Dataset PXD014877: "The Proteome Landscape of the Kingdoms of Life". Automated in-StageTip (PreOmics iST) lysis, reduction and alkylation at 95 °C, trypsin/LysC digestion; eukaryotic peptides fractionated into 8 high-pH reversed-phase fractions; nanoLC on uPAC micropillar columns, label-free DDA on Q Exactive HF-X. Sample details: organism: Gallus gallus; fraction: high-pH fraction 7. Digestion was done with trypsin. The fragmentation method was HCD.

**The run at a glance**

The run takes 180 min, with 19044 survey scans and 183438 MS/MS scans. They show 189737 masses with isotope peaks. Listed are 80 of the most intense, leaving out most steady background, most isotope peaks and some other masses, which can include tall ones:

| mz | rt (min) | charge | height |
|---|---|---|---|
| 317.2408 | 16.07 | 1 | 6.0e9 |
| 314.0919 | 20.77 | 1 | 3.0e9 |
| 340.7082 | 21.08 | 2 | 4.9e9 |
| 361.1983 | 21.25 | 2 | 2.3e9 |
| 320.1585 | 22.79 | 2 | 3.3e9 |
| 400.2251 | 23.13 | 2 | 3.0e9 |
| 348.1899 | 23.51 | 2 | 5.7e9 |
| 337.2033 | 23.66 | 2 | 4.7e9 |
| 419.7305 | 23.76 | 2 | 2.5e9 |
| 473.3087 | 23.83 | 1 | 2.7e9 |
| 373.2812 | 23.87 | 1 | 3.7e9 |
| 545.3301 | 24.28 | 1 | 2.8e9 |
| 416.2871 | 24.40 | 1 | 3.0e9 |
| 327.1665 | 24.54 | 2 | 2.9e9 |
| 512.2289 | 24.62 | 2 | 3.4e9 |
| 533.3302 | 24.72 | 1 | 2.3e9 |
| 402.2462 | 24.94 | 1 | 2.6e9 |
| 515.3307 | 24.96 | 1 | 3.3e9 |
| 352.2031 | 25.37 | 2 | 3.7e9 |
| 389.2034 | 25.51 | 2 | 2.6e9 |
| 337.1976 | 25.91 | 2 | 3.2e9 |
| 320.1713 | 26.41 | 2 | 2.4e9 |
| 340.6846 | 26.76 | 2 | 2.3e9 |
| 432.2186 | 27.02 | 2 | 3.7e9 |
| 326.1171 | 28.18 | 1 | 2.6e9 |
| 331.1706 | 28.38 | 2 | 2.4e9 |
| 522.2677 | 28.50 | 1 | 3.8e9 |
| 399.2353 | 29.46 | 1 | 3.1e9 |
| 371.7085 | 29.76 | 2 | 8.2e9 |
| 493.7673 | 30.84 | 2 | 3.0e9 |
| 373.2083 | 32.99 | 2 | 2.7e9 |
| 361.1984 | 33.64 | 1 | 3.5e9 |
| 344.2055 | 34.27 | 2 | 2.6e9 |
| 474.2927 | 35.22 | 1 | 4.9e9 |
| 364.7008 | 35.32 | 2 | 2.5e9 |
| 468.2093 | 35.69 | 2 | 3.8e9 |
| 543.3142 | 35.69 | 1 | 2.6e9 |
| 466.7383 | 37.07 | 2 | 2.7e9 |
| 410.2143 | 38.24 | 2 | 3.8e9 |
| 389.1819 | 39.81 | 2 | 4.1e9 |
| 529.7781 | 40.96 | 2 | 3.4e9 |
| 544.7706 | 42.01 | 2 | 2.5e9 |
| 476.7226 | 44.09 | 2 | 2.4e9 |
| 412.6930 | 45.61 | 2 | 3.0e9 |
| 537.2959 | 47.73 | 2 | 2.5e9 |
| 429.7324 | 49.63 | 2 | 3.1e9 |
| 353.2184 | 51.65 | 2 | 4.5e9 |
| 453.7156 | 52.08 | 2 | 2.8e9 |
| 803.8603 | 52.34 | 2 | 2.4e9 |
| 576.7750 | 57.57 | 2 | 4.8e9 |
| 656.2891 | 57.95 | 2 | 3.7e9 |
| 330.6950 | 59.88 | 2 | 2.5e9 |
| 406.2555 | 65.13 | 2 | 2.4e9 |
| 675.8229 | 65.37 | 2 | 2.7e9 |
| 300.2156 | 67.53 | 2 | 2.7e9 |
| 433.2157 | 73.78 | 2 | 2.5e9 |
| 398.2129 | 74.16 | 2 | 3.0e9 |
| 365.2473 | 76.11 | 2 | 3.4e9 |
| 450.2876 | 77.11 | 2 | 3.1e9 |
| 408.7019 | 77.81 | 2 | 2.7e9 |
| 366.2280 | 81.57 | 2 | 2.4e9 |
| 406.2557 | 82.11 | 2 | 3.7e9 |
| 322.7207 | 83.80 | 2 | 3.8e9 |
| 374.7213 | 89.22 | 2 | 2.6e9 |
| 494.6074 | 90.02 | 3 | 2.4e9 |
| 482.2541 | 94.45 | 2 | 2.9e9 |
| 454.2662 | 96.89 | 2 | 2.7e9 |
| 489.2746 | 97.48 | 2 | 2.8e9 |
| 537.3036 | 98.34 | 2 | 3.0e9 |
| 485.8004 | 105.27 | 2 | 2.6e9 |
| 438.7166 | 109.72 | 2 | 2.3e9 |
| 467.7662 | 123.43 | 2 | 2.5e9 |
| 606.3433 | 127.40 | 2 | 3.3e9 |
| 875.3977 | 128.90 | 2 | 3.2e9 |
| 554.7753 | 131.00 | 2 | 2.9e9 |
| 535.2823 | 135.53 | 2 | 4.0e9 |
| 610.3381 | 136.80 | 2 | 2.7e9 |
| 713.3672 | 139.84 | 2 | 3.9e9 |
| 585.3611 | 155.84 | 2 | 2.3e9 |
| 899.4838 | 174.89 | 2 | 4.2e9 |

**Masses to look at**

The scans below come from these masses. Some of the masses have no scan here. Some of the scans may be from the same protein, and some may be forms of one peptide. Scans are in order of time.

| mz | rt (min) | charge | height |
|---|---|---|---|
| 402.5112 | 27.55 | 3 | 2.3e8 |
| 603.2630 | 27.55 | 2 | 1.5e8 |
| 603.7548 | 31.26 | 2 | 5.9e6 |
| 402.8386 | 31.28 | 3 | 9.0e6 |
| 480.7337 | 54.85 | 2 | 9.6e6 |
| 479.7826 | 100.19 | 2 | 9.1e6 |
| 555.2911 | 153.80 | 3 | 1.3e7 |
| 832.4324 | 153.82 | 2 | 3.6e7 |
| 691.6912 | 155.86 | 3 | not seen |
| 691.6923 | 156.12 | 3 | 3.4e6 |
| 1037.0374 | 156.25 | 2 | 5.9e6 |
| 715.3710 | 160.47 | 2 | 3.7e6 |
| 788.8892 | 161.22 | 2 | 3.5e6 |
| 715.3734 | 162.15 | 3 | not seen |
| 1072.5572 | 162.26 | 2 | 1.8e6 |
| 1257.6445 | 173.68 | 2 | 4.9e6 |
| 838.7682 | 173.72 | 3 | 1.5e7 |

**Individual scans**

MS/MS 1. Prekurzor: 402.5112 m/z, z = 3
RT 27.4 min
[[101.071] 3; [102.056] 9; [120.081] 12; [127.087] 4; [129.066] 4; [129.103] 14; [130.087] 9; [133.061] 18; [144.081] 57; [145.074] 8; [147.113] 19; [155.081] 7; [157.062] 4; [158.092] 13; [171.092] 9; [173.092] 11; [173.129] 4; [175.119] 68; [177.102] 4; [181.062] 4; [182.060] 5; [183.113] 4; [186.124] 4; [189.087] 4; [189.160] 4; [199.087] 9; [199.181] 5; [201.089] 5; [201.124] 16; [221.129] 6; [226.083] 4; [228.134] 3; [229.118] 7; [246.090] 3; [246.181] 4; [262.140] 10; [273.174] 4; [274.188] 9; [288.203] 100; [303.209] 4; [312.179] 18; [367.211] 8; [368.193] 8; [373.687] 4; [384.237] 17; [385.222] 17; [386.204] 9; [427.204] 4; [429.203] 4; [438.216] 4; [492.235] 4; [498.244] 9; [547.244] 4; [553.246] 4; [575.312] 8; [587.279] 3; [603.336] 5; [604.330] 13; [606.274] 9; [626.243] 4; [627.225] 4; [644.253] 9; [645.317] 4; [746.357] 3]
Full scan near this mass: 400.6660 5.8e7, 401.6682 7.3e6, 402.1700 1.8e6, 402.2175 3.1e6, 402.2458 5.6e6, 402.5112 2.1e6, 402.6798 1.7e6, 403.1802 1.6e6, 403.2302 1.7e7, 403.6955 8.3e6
Peak identities: 175.119 -> y1 +R | 312.179 -> y2 +H | 427.204 -> y3 +D | 498.244 -> y4 +A | 645.317 -> y5 +F | 746.357 -> y6 +T | 373.687 -> y6²⁺ | 158.092 -> y1-NH3 | 429.203 -> y7-H2O²⁺ | 226.083 -> b2-H2O | 102.056 -> a1 | 120.081 -> immonium F
Match: ENSETFADHR (99%)
Protein: Talin-1 (TLN1, P54939) (or a close relative)

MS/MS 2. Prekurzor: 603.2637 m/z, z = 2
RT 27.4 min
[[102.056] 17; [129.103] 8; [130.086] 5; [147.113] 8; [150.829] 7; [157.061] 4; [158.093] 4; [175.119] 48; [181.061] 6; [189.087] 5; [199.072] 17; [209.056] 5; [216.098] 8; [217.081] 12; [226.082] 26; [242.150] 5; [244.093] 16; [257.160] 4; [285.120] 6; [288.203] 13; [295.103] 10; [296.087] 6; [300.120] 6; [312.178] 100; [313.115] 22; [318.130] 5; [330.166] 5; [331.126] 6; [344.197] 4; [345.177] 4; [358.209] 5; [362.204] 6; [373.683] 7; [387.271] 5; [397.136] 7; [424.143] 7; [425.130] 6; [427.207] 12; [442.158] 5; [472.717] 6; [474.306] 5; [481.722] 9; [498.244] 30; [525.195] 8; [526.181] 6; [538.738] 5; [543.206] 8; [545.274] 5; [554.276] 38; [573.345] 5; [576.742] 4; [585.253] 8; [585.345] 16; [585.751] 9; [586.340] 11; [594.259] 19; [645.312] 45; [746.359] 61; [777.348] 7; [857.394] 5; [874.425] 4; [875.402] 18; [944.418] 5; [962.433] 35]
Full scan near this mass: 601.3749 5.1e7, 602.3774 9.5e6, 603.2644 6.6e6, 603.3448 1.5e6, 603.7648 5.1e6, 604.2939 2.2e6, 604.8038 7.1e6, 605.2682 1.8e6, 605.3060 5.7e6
The same neutral mass as scan 1, in a different charge state and at about the same time. Recurring here: that scan's y1, y2, y3, y4, y5, y6 and y6²⁺.
Peak identities: 175.119 -> y1 +R | 312.178 -> y2 +H | 427.207 -> y3 +D | 498.244 -> y4 +A | 645.312 -> y5 +F | 746.359 -> y6 +T | 373.683 -> y6²⁺ | 875.402 -> y7 +E | 962.433 -> y8 +S | 481.722 -> y8²⁺ | 538.738 -> y9²⁺ +N | 244.093 -> b2 +EN | 331.126 -> b3 +S | 158.093 -> y1-NH3 | 857.394 -> y7-H2O | 944.418 -> y8-H2O | 472.717 -> y8-H2O²⁺ | 226.082 -> b2-H2O | 313.115 -> b3-H2O | 442.158 -> b4-H2O | 543.206 -> b5-H2O | 102.056 -> a1 | 216.098 -> a2 | 594.259 -> precursor-H2O²⁺ | 189.087 -> internal SE-CO | 199.072 -> internal SE-H2O | 217.081 -> internal SE | 300.120 -> internal SET-H2O | 318.130 -> internal SET
Match: ENSETFADHR (99%)
Protein: Talin-1 (TLN1, P54939) (or a close relative)

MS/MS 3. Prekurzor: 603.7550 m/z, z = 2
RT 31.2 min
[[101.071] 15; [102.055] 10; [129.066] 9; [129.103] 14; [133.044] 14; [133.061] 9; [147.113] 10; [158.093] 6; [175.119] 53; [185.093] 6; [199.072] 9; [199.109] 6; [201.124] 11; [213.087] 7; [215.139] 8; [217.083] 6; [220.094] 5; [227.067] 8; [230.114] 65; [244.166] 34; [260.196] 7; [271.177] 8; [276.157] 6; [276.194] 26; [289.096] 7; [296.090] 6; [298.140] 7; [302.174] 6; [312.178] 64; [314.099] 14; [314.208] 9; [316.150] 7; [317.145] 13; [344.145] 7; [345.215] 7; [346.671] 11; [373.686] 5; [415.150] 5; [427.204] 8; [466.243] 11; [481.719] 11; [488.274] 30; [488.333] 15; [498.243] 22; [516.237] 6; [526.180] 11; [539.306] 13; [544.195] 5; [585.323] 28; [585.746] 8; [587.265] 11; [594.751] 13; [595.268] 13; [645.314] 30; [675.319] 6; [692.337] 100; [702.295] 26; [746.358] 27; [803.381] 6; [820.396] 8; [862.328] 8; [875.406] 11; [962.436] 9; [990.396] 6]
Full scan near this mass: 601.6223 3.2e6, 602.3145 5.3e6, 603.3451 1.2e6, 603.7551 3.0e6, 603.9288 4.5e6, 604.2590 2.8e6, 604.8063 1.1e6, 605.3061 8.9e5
Relative to scan 2, the neutral mass is about 0.98 Da heavier. The peaks in common include that scan's y3, y4, y5, y6, y6²⁺, y7, y8 and y8²⁺.
Peak identities: 175.119 -> y1 +R | 312.178 -> y2 +H | 427.204 -> y3 +D | 498.243 -> y4 +A | 645.314 -> y5 +F | 746.358 -> y6 +T | 373.686 -> y6²⁺ | 875.406 -> y7 +E | 962.436 -> y8 +S | 481.719 -> y8²⁺ | 158.093 -> y1-NH3 | 227.067 -> b2-H2O | 314.099 -> b3-H2O | 544.195 -> b5-H2O | 102.055 -> a1 | 217.083 -> a2 | 594.751 -> precursor-H2O²⁺
Match: EN(+0.98)SETFADHR (98%)
Protein: Talin-1 (TLN1, P54939) (or a close relative)

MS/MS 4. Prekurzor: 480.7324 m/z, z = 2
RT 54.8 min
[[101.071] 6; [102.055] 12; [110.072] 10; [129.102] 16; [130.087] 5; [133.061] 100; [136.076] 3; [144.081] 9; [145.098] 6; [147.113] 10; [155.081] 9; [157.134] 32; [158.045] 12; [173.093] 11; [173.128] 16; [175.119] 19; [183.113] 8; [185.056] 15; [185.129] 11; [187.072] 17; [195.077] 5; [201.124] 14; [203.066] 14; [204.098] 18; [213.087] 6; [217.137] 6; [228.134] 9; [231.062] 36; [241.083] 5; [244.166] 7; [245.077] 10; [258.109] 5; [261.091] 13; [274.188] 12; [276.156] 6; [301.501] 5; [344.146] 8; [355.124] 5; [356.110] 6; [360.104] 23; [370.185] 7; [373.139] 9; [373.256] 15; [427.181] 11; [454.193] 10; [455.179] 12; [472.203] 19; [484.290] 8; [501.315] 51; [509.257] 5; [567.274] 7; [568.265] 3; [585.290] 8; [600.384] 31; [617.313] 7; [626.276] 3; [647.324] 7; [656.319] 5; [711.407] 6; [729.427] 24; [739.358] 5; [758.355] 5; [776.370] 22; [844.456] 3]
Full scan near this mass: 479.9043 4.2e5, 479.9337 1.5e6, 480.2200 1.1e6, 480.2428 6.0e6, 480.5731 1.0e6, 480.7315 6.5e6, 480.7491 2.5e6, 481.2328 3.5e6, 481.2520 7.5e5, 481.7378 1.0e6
Peak identities: 133.061 -> y1 +N | 204.098 -> y2 +A | 258.109 -> b2 +QE | 373.139 -> b3 +D | 472.203 -> b4 +V | 585.290 -> b5 +I | 656.319 -> b6 +A | 187.072 -> y2-NH3 | 241.083 -> b2-NH3 | 355.124 -> b3-H2O | 356.110 -> b3-NH3 | 454.193 -> b4-H2O | 455.179 -> b4-NH3 | 567.274 -> b5-H2O | 568.265 -> b5-NH3 | 739.358 -> b7-H2O | 101.071 -> a1 | 344.146 -> internal EDV | 102.055 -> immonium E
Match: QEDVIATAN (90%)
Protein: Talin-1 (TLN1, P54939) (or a close relative)

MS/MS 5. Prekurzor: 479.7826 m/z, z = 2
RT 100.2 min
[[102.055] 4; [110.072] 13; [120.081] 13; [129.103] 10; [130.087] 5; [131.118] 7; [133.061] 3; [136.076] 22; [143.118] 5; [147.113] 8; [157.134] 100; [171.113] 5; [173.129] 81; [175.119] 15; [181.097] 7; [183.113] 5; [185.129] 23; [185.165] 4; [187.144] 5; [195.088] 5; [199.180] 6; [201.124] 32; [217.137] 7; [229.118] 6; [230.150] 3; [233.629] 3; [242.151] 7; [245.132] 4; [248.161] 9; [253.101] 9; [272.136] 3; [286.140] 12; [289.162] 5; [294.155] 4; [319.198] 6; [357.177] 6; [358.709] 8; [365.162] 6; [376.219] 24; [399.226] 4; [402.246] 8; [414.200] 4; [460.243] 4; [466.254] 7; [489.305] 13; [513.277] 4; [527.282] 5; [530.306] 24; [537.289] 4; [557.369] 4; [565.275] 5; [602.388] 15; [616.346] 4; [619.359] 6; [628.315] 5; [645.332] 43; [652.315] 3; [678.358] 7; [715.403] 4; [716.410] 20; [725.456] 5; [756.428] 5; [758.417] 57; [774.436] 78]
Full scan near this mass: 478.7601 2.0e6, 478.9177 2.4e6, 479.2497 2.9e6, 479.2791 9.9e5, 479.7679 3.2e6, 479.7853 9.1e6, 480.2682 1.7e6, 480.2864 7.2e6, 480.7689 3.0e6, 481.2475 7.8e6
Peak identities: 147.113 -> y1 +K | 248.161 -> y2 +T | 319.198 -> y3 +A | 376.219 -> y4 +G | 489.305 -> y5 +I | 602.388 -> y6 +L | 774.436 -> y8 +GD | 185.129 -> b2 +AL | 242.151 -> b3 +G | 357.177 -> b4 +D | 129.103 -> y1-H2O | 130.087 -> y1-NH3 | 230.150 -> y2-H2O | 756.428 -> y8-H2O | 157.134 -> a2 | 286.140 -> internal LGD | 399.226 -> internal LGDL
Match: ALGDLIGATK (99%)
Protein: Talin-1 (TLN1, P54939)

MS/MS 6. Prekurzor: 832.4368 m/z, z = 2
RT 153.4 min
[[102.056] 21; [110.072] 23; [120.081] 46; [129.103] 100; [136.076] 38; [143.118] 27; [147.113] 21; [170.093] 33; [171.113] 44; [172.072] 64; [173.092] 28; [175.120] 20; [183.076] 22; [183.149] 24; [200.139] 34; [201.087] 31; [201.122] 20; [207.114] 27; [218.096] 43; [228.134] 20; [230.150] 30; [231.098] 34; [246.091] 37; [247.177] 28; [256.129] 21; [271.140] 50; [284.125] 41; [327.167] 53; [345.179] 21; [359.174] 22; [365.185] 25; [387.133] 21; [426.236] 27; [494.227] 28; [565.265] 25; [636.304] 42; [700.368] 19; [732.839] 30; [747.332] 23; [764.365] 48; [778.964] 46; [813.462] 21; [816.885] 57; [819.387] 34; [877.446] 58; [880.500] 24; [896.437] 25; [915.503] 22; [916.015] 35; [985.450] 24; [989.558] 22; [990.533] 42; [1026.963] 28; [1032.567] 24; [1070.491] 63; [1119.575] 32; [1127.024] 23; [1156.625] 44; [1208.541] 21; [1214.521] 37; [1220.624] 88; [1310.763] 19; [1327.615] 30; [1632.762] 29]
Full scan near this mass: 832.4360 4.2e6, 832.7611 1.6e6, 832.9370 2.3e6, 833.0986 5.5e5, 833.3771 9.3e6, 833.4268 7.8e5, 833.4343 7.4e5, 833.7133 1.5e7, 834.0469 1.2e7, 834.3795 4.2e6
Peak identities: 147.113 -> y1 +K | 365.185 -> y3 +AM(+15.99) | 494.227 -> y4 +E | 565.265 -> y5 +A | 636.304 -> y6 +A | 764.365 -> y7 +Q | 877.446 -> y8 +I | 990.533 -> y9 +L | 1119.575 -> y10 +E | 1220.624 -> y11 +T | 171.113 -> b2 +VA | 345.179 -> b4 +SS | 129.103 -> y1-H2O | 700.368 -> y7-CH4SO | 747.332 -> y7-NH3 | 1156.625 -> y11-CH4SO | 327.167 -> b4-H2O | 426.236 -> b5-H2O | 143.118 -> a2 | 230.150 -> a3 | 271.140 -> internal QAA | 102.056 -> immonium E
Match: VASSVTELIQAAEAM(+15.99)K (90%)
Protein: Talin-1 (TLN1, P54939)

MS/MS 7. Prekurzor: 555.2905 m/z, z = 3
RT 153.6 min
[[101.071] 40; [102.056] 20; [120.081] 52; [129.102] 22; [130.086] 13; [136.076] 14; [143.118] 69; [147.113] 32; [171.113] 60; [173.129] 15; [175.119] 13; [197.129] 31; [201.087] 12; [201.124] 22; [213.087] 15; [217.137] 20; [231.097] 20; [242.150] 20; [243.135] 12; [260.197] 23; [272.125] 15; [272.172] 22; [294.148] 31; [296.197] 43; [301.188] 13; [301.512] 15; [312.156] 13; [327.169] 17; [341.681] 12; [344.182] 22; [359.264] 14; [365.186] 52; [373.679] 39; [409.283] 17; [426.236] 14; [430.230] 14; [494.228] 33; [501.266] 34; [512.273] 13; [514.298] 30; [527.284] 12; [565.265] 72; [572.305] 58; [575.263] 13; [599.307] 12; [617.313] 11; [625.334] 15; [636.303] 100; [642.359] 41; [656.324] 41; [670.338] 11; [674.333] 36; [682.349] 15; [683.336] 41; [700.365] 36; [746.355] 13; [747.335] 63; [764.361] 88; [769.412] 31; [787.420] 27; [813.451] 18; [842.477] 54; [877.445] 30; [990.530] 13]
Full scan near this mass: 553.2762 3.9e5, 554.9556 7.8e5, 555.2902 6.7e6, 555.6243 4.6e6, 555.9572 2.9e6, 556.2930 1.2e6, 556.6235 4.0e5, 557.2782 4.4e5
The same neutral mass as scan 6, at another charge and at about the same time. The peaks in common include scan 6's y1, y3, y4, y5, y6, y7, y8 and y9.
Peak identities: 147.113 -> y1 +K | 294.148 -> y2 +M(+15.99) | 365.186 -> y3 +A | 494.228 -> y4 +E | 565.265 -> y5 +A | 636.303 -> y6 +A | 764.361 -> y7 +Q | 877.445 -> y8 +I | 990.530 -> y9 +L | 171.113 -> b2 +VA | 674.333 -> b7 | 787.420 -> b8 +L | 129.102 -> y1-H2O | 130.086 -> y1-NH3 | 301.188 -> y3-CH4SO | 430.230 -> y4-CH4SO | 501.266 -> y5-CH4SO | 572.305 -> y6-CH4SO | 700.365 -> y7-CH4SO | 746.355 -> y7-H2O | 747.335 -> y7-NH3 | 373.679 -> y7-H2O²⁺ | 813.451 -> y8-CH4SO | 327.169 -> b4-H2O | 426.236 -> b5-H2O | 527.284 -> b6-H2O | 656.324 -> b7-H2O | 769.412 -> b8-H2O | 143.118 -> a2 | 173.129 -> internal VT-CO | 201.087 -> internal AE | 201.124 -> internal VT | 213.087 -> internal TE-H2O | 231.097 -> internal TE | 242.150 -> internal IQ | 243.135 -> internal EL | 272.125 -> internal AAE | 344.182 -> internal TEL | 101.071 -> immonium Q | 102.056 -> immonium E
Match: VASSVTELIQAAEAM(+15.99)K (99%)
Protein: Talin-1 (TLN1, P54939)

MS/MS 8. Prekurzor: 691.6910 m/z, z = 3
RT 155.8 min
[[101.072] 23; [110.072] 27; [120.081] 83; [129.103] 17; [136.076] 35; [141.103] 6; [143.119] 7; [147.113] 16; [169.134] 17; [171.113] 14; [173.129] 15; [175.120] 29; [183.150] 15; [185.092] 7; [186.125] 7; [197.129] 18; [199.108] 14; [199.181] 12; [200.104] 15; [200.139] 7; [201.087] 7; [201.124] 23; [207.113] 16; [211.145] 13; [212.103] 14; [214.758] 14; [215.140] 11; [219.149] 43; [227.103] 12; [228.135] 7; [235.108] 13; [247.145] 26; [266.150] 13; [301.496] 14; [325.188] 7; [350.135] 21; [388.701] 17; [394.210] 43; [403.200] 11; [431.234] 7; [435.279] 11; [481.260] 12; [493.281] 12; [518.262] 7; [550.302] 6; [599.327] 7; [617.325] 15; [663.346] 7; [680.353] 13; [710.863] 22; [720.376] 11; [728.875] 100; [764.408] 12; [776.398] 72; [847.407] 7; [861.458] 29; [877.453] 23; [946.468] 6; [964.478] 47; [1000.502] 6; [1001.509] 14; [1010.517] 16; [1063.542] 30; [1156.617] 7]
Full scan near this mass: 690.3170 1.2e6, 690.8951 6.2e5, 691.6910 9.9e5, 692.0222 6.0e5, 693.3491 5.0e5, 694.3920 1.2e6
Peak identities: 175.120 -> y1 +R | 435.279 -> y3 +FI | 550.302 -> y4 +D | 776.398 -> y6 +PE | 388.701 -> y6²⁺ | 877.453 -> y7 +T | 964.478 -> y8 +S | 1063.542 -> y9 +V | 680.353 -> y12²⁺ +PAQ | 728.875 -> y13²⁺ +P | 247.145 -> b2 +VF | 518.262 -> b5 +SSP | 617.325 -> b6 +V | 1010.517 -> b10 | 946.468 -> y8-H2O | 720.376 -> y13-NH3²⁺ | 861.458 -> y16-H2O²⁺ | 403.200 -> b4-H2O | 599.327 -> b6-H2O | 219.149 -> a2 | 169.134 -> internal PV-CO | 171.113 -> internal TP-CO | 185.092 -> internal SP | 197.129 -> internal PV | 199.108 -> internal TP | 200.104 -> internal AQ | 200.139 -> internal QV-CO | 207.113 -> internal FS-CO | 227.103 -> internal PE | 228.135 -> internal QV | 235.108 -> internal FS | 266.150 -> internal PPA | 394.210 -> internal PPAQ | 493.281 -> internal PPAQV | 101.072 -> immonium Q | 120.081 -> immonium F
Match: VFSSPVPPAQVSTPEDFIR (99%)
Protein: Talin-1 (TLN1, P54939)

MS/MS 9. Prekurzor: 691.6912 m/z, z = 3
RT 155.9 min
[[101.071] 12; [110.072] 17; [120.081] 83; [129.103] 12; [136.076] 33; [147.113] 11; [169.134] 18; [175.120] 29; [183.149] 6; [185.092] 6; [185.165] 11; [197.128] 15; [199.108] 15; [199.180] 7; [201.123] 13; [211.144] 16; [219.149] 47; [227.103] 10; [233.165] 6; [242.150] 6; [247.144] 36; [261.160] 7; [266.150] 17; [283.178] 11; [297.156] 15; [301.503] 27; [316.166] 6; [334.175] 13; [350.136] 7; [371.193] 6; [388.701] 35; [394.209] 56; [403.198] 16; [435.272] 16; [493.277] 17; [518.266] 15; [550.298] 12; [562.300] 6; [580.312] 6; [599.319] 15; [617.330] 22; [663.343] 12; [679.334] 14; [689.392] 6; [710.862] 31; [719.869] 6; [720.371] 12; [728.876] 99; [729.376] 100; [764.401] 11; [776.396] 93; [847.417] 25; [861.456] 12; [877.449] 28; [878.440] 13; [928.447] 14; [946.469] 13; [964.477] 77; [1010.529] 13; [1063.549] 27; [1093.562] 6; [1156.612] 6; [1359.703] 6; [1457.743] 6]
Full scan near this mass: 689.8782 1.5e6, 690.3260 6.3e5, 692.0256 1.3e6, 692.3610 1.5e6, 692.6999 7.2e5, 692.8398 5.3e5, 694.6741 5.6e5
Same precursor as scan 8 and at about the same time. Shared peaks include scan 8's y3, y4, y6, y6²⁺, y7, y8, y9 and y13²⁺.
Peak identities: 175.120 -> y1 +R | 435.272 -> y3 +FI | 550.298 -> y4 +D | 679.334 -> y5 +E | 776.396 -> y6 +P | 388.701 -> y6²⁺ | 877.449 -> y7 +T | 964.477 -> y8 +S | 1063.549 -> y9 +V | 1359.703 -> y12 +PAQ | 728.876 -> y13²⁺ +P | 247.144 -> b2 +VF | 334.175 -> b3 +S | 518.266 -> b5 +SP | 617.330 -> b6 +V | 1010.529 -> b10 | 946.469 -> y8-H2O | 719.869 -> y13-H2O²⁺ | 720.371 -> y13-NH3²⁺ | 861.456 -> y16-H2O²⁺ | 316.166 -> b3-H2O | 403.198 -> b4-H2O | 599.319 -> b6-H2O | 219.149 -> a2 | 169.134 -> internal PV-CO | 185.092 -> internal SP | 197.128 -> internal PV | 199.108 -> internal TP | 227.103 -> internal PE | 233.165 -> internal FI-CO | 261.160 -> internal FI | 266.150 -> internal PPA | 297.156 -> internal PAQ | 371.193 -> internal SSPV | 394.209 -> internal PPAQ | 493.277 -> internal PPAQV | 580.312 -> internal PPAQVS | 101.071 -> immonium Q | 120.081 -> immonium F | 729.376 -> y13²⁺ isotope
Match: VFSSPVPPAQVSTPEDFIR (99%)
Protein: Talin-1 (TLN1, P54939)

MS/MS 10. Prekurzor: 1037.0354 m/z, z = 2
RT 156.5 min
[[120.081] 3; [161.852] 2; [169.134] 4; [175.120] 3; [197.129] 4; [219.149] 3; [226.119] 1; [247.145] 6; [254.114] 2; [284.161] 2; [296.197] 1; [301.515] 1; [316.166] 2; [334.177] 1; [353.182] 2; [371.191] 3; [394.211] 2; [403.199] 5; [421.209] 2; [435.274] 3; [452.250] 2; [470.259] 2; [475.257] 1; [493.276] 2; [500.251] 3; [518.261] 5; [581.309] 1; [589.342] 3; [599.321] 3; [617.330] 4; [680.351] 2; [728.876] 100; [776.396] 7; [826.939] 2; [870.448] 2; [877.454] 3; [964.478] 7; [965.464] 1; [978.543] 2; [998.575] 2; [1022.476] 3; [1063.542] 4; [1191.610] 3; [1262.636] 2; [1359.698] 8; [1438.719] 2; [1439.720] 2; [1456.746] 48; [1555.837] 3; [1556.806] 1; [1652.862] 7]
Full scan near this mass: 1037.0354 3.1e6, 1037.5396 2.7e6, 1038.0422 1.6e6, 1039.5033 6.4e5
The same neutral mass as scan 9, at another charge. Shared peaks include scan 9's y1, y3, y6, y7, y8, y9, y12 and y13²⁺.
Peak identities: 175.120 -> y1 +R | 435.274 -> y3 +FI | 776.396 -> y6 +PED | 877.454 -> y7 +T | 964.478 -> y8 +S | 1063.542 -> y9 +V | 1191.610 -> y10 +Q | 1262.636 -> y11 +A | 1359.698 -> y12 +P | 680.351 -> y12²⁺ | 1456.746 -> y13 +P | 728.876 -> y13²⁺ | 1555.837 -> y14 +V | 1652.862 -> y15 +P | 826.939 -> y15²⁺ | 870.448 -> y16²⁺ +S | 247.145 -> b2 +VF | 334.177 -> b3 +S | 421.209 -> b4 +S | 518.261 -> b5 +P | 617.330 -> b6 +V | 1438.719 -> y13-H2O | 1439.720 -> y13-NH3 | 316.166 -> b3-H2O | 403.199 -> b4-H2O | 500.251 -> b5-H2O | 599.321 -> b6-H2O | 219.149 -> a2 | 169.134 -> internal PV-CO | 197.129 -> internal PV | 284.161 -> internal SPV | 371.191 -> internal SSPV | 394.211 -> internal PPAQ | 493.276 -> internal PPAQV | 120.081 -> immonium F
Match: VFSSPVPPAQVSTPEDFIR (99%)
Protein: Talin-1 (TLN1, P54939)

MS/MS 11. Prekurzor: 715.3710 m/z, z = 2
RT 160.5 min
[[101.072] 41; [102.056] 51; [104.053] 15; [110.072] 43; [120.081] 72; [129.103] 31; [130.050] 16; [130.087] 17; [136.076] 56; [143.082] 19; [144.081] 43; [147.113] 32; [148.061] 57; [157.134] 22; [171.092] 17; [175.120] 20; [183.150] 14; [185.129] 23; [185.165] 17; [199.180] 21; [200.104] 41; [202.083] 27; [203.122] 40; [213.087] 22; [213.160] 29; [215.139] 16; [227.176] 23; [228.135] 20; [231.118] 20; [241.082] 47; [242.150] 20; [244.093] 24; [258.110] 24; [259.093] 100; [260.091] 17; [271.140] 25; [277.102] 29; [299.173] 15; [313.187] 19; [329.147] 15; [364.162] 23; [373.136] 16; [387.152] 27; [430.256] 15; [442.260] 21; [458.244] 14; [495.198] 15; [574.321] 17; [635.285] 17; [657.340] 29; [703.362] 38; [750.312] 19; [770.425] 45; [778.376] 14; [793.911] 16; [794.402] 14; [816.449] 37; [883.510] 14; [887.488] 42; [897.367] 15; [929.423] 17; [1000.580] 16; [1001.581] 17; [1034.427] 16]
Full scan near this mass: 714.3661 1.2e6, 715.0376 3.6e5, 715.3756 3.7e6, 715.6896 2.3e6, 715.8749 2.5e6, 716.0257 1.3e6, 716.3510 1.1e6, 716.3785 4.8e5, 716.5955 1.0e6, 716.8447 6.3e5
Peak identities: 148.061 -> y1 +E | 277.102 -> y2 +E | 231.118 -> b2 +MV | 458.244 -> b5 +GGI | 657.340 -> b7 +AQ | 770.425 -> b8 +I | 883.510 -> b9 +I | 130.050 -> y1-H2O | 259.093 -> y2-H2O | 387.152 -> y3-H2O | 203.122 -> a2 | 228.135 -> internal GGI | 242.150 -> internal GIA | 271.140 -> internal AAQ | 299.173 -> internal GGIA | 313.187 -> internal IAQ | 329.147 -> internal AQE | 101.072 -> immonium Q | 102.056 -> immonium E | 104.053 -> immonium M
Match: MVGGIAQIIAAQEE (99%)
Protein: Talin-1 (TLN1, P54939)

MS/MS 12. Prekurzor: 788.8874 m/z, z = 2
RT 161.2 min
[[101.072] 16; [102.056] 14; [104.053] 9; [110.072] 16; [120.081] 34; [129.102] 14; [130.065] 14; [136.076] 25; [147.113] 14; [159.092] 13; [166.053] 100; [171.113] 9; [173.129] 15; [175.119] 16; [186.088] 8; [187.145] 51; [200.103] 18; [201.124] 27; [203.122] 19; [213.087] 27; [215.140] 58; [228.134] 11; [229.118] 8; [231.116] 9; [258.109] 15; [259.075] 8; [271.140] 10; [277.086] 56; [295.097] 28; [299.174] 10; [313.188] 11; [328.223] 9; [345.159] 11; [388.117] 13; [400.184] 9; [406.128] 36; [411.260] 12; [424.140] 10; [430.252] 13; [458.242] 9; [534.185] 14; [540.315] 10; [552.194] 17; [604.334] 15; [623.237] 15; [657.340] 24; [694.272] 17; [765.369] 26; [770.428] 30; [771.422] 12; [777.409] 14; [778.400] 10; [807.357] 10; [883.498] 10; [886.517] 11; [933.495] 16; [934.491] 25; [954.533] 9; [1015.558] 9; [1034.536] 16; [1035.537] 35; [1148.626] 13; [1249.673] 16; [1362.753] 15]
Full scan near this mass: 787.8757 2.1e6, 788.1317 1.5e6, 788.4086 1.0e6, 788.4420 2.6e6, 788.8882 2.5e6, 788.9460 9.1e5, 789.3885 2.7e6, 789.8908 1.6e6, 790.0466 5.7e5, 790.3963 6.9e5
Against scan 11, this peptide measures about 147.03 Da heavier. Recurring here: that scan's b2, b5, b7, b8 and b9. Shifted by that mass: that scan's y1 to 295.097 (y2 here), y2 to 424.140 (y3 here).
Peak identities: 166.053 -> y1 +M(+15.99) | 295.097 -> y2 +E | 424.140 -> y3 +E | 552.194 -> y4 +Q | 623.237 -> y5 +A | 694.272 -> y6 +A | 807.357 -> y7 +I | 231.116 -> b2 +MV | 345.159 -> b4 +GG | 458.242 -> b5 +I | 657.340 -> b7 +AQ | 770.428 -> b8 +I | 883.498 -> b9 +I | 954.533 -> b10 +A | 277.086 -> y2-H2O | 406.128 -> y3-H2O | 534.185 -> y4-H2O | 203.122 -> a2 | 228.134 -> internal GGI | 271.140 -> internal AAQ | 299.174 -> internal GGIA | 313.188 -> internal IAQ | 400.184 -> internal AAQE | 101.072 -> immonium Q | 102.056 -> immonium E | 104.053 -> immonium M
Match: MVGGIAQIIAAQEEM(+15.99) (99%)
Protein: Talin-1 (TLN1, P54939)

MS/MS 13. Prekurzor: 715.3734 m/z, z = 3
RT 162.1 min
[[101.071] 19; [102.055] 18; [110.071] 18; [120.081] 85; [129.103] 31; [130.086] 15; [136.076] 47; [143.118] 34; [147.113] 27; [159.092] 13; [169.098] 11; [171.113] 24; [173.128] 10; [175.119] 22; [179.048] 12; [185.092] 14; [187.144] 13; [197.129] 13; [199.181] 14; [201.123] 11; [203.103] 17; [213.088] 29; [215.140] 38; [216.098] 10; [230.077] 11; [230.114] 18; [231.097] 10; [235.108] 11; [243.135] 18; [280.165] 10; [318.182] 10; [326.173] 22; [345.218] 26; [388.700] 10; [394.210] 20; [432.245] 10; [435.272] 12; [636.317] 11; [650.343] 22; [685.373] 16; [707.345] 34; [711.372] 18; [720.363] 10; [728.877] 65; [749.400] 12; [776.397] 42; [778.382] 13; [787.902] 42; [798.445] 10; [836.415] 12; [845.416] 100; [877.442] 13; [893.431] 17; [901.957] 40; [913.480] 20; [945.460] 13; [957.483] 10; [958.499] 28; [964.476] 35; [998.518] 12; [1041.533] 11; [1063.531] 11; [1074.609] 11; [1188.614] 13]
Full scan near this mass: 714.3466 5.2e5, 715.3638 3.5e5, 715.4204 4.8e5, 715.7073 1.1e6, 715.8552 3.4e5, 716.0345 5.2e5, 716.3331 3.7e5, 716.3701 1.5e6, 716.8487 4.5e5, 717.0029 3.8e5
Compared with scan 10, the neutral mass is about 71.04 Da heavier. Recurring here: that scan's y1, y3, y6, y7, y8 and y13²⁺. Moved by the same mass: that scan's b2 to 318.182 (b3 here).
Peak identities: 175.119 -> y1 +R | 435.272 -> y3 +FI | 776.397 -> y6 +PED | 388.700 -> y6²⁺ | 877.442 -> y7 +T | 964.476 -> y8 +S | 728.877 -> y13²⁺ | 171.113 -> b2 +AV | 318.182 -> b3 +F | 720.363 -> y13-NH3²⁺ | 143.118 -> a2 | 394.210 -> internal PPAQ | 101.071 -> immonium Q | 102.055 -> immonium E | 120.081 -> immonium F
Match: AVFSSPVPPAQVSTPEDFIR (90%)
Protein: Talin-1 (TLN1, P54939)

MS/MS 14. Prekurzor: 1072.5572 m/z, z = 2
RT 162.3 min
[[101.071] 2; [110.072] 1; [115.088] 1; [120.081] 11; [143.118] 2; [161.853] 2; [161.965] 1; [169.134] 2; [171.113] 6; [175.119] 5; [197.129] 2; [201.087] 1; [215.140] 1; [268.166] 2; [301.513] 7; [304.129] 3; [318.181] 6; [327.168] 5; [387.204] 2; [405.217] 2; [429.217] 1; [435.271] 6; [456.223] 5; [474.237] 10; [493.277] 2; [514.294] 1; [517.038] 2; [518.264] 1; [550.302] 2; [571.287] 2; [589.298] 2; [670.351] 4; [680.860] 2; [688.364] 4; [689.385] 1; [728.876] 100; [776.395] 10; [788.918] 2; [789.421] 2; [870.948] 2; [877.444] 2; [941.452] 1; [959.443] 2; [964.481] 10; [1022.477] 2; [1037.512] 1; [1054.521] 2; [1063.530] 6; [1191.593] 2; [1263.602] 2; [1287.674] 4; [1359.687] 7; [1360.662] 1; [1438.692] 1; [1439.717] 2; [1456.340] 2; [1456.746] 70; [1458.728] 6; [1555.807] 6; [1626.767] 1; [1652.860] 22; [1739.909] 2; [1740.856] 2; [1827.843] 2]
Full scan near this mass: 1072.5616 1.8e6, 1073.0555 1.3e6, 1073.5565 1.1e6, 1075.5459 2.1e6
Same neutral mass as scan 13, in a different charge state and at about the same time. Recurring here: scan 13's b2, b3, y1, y3, y6, y7, y8 and y13²⁺.
Peak identities: 175.119 -> y1 +R | 435.271 -> y3 +FI | 550.302 -> y4 +D | 776.395 -> y6 +PE | 877.444 -> y7 +T | 964.481 -> y8 +S | 1063.530 -> y9 +V | 1191.593 -> y10 +Q | 1359.687 -> y12 +PA | 1456.746 -> y13 +P | 728.876 -> y13²⁺ | 1555.807 -> y14 +V | 1652.860 -> y15 +P | 1739.909 -> y16 +S | 171.113 -> b2 +AV | 318.181 -> b3 +F | 405.217 -> b4 +S | 589.298 -> b6 +SP | 688.364 -> b7 +V | 1439.717 -> y13-NH3 | 387.204 -> b4-H2O | 474.237 -> b5-H2O | 571.287 -> b6-H2O | 670.351 -> b7-H2O | 143.118 -> a2 | 169.134 -> internal PV-CO | 197.129 -> internal PV | 493.277 -> internal PPAQV | 101.071 -> immonium Q | 120.081 -> immonium F
Match: AVFSSPVPPAQVSTPEDFIR (99%)
Protein: Talin-1 (TLN1, P54939)

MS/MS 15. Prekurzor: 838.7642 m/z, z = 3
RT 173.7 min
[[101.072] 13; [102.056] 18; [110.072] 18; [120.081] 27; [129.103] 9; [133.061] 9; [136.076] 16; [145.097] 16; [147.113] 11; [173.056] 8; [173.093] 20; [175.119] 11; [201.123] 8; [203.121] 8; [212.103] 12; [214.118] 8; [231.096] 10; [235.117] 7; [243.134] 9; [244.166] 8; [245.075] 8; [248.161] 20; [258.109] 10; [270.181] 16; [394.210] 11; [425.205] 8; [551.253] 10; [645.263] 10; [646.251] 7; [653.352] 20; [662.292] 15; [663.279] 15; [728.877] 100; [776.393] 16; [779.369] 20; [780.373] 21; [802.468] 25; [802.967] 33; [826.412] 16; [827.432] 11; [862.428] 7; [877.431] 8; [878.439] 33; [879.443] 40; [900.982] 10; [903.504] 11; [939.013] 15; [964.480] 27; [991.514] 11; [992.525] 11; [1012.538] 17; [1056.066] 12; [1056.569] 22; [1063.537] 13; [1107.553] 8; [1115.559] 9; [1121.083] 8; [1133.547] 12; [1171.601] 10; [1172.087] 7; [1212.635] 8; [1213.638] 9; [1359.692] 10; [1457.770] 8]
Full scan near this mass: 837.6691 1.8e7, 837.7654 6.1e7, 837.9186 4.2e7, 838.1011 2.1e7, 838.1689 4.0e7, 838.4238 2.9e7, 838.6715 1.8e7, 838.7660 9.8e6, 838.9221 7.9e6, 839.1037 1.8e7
Relative to scan 14, the neutral mass is about 370.17 Da heavier. Shared peaks include scan 14's y1, y6, y7, y8, y9, y12 and y13²⁺.
Peak identities: 175.119 -> y1 +R | 776.393 -> y6 | 877.431 -> y7 +T | 964.480 -> y8 +S | 1063.537 -> y9 +V | 1359.692 -> y12 +PAQ | 728.877 -> y13²⁺ +P | 258.109 -> b2 +QE | 862.428 -> b8 | 425.205 -> b4-NH3 | 101.072 -> a1 | 394.210 -> internal PPAQ | 102.056 -> immonium E | 120.081 -> immonium F
Match: QELAVFSSPVPPAQVSTPEDFIR (90%)
Protein: Talin-1 (TLN1, P54939)

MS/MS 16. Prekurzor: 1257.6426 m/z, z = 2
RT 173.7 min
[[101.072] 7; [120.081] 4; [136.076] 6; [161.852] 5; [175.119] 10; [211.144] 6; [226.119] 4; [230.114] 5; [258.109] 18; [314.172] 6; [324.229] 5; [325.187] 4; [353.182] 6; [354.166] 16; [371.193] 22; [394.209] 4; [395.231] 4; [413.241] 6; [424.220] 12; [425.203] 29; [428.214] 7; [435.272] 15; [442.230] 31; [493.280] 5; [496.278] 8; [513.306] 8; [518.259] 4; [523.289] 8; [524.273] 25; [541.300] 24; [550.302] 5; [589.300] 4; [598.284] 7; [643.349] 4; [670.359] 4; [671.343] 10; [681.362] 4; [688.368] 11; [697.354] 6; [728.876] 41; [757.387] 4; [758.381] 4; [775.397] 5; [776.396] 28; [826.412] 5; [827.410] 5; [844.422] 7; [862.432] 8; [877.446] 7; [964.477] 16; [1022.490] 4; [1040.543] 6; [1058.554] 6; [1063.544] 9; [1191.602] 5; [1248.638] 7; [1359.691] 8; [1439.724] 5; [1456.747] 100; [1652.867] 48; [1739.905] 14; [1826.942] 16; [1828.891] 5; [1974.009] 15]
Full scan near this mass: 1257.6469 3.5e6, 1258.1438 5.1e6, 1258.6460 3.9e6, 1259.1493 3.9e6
The same neutral mass as scan 15, at another charge and at about the same time. Shared peaks include that scan's b8, y1, y6, y7, y8, y9, y12 and y13²⁺.
Peak identities: 175.119 -> y1 +R | 435.272 -> y3 +FI | 550.302 -> y4 +D | 776.396 -> y6 +PE | 877.446 -> y7 +T | 964.477 -> y8 +S | 1063.544 -> y9 +V | 1191.602 -> y10 +Q | 1359.691 -> y12 +PA | 1456.747 -> y13 +P | 728.876 -> y13²⁺ | 1652.867 -> y15 +PV | 1739.905 -> y16 +S | 1826.942 -> y17 +S | 1974.009 -> y18 +F | 258.109 -> b2 +QE | 371.193 -> b3 +L | 442.230 -> b4 +A | 541.300 -> b5 +V | 688.368 -> b6 +F | 775.397 -> b7 +S | 862.432 -> b8 +S | 1058.554 -> b10 +PV | 1439.724 -> y13-NH3 | 353.182 -> b3-H2O | 354.166 -> b3-NH3 | 424.220 -> b4-H2O | 425.203 -> b4-NH3 | 523.289 -> b5-H2O | 524.273 -> b5-NH3 | 670.359 -> b6-H2O | 671.343 -> b6-NH3 | 757.387 -> b7-H2O | 758.381 -> b7-NH3 | 844.422 -> b8-H2O | 1040.543 -> b10-H2O | 101.072 -> a1 | 230.114 -> a2 | 513.306 -> a5 | 1248.638 -> precursor-H2O²⁺ | 314.172 -> internal ELA | 394.209 -> internal PPAQ | 413.241 -> internal ELAV | 493.280 -> internal PPAQV | 120.081 -> immonium F
Match: QELAVFSSPVPPAQVSTPEDFIR (99%)
Protein: Talin-1 (TLN1, P54939)

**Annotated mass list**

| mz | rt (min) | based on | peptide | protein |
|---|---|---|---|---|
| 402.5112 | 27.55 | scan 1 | ENSETFADHR | TLN1 (or a close relative) |
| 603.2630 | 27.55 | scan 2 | ENSETFADHR | TLN1 (or a close relative) |
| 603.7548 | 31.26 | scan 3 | EN(+0.98)SETFADHR | TLN1 (or a close relative) |
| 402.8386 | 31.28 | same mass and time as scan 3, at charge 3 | EN(+0.98)SETFADHR | TLN1 (or a close relative) |
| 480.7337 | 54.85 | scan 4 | QEDVIATAN | TLN1 (or a close relative) |
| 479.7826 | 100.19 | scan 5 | ALGDLIGATK | TLN1 |
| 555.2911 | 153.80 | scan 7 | VASSVTELIQAAEAM(+15.99)K | TLN1 |
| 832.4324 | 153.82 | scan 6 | VASSVTELIQAAEAM(+15.99)K | TLN1 |
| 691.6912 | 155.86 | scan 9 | VFSSPVPPAQVSTPEDFIR | TLN1 |
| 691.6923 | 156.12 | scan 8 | VFSSPVPPAQVSTPEDFIR | TLN1 |
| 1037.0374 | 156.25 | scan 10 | VFSSPVPPAQVSTPEDFIR | TLN1 |
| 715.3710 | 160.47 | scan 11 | MVGGIAQIIAAQEE | TLN1 |
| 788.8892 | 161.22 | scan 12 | MVGGIAQIIAAQEEM(+15.99) | TLN1 |
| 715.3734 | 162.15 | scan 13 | AVFSSPVPPAQVSTPEDFIR | TLN1 |
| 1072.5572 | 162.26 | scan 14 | AVFSSPVPPAQVSTPEDFIR | TLN1 |
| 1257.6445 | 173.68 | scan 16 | QELAVFSSPVPPAQVSTPEDFIR | TLN1 |
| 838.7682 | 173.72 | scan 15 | QELAVFSSPVPPAQVSTPEDFIR | TLN1 |

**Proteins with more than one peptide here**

- Scans 1, 2, 3, 4, 5, 6, 7, 8, 9, 10, 11, 12, 13, 14, 15 and 16: 9 peptides of Talin-1 (TLN1, P54939). These scans cover residues 2006-2015, 2089-2098, 2154-2176, 2197-2205, 2275-2290 and 2492-2506 of its 2541 residues. 2 of the peptides could also come from a close relative.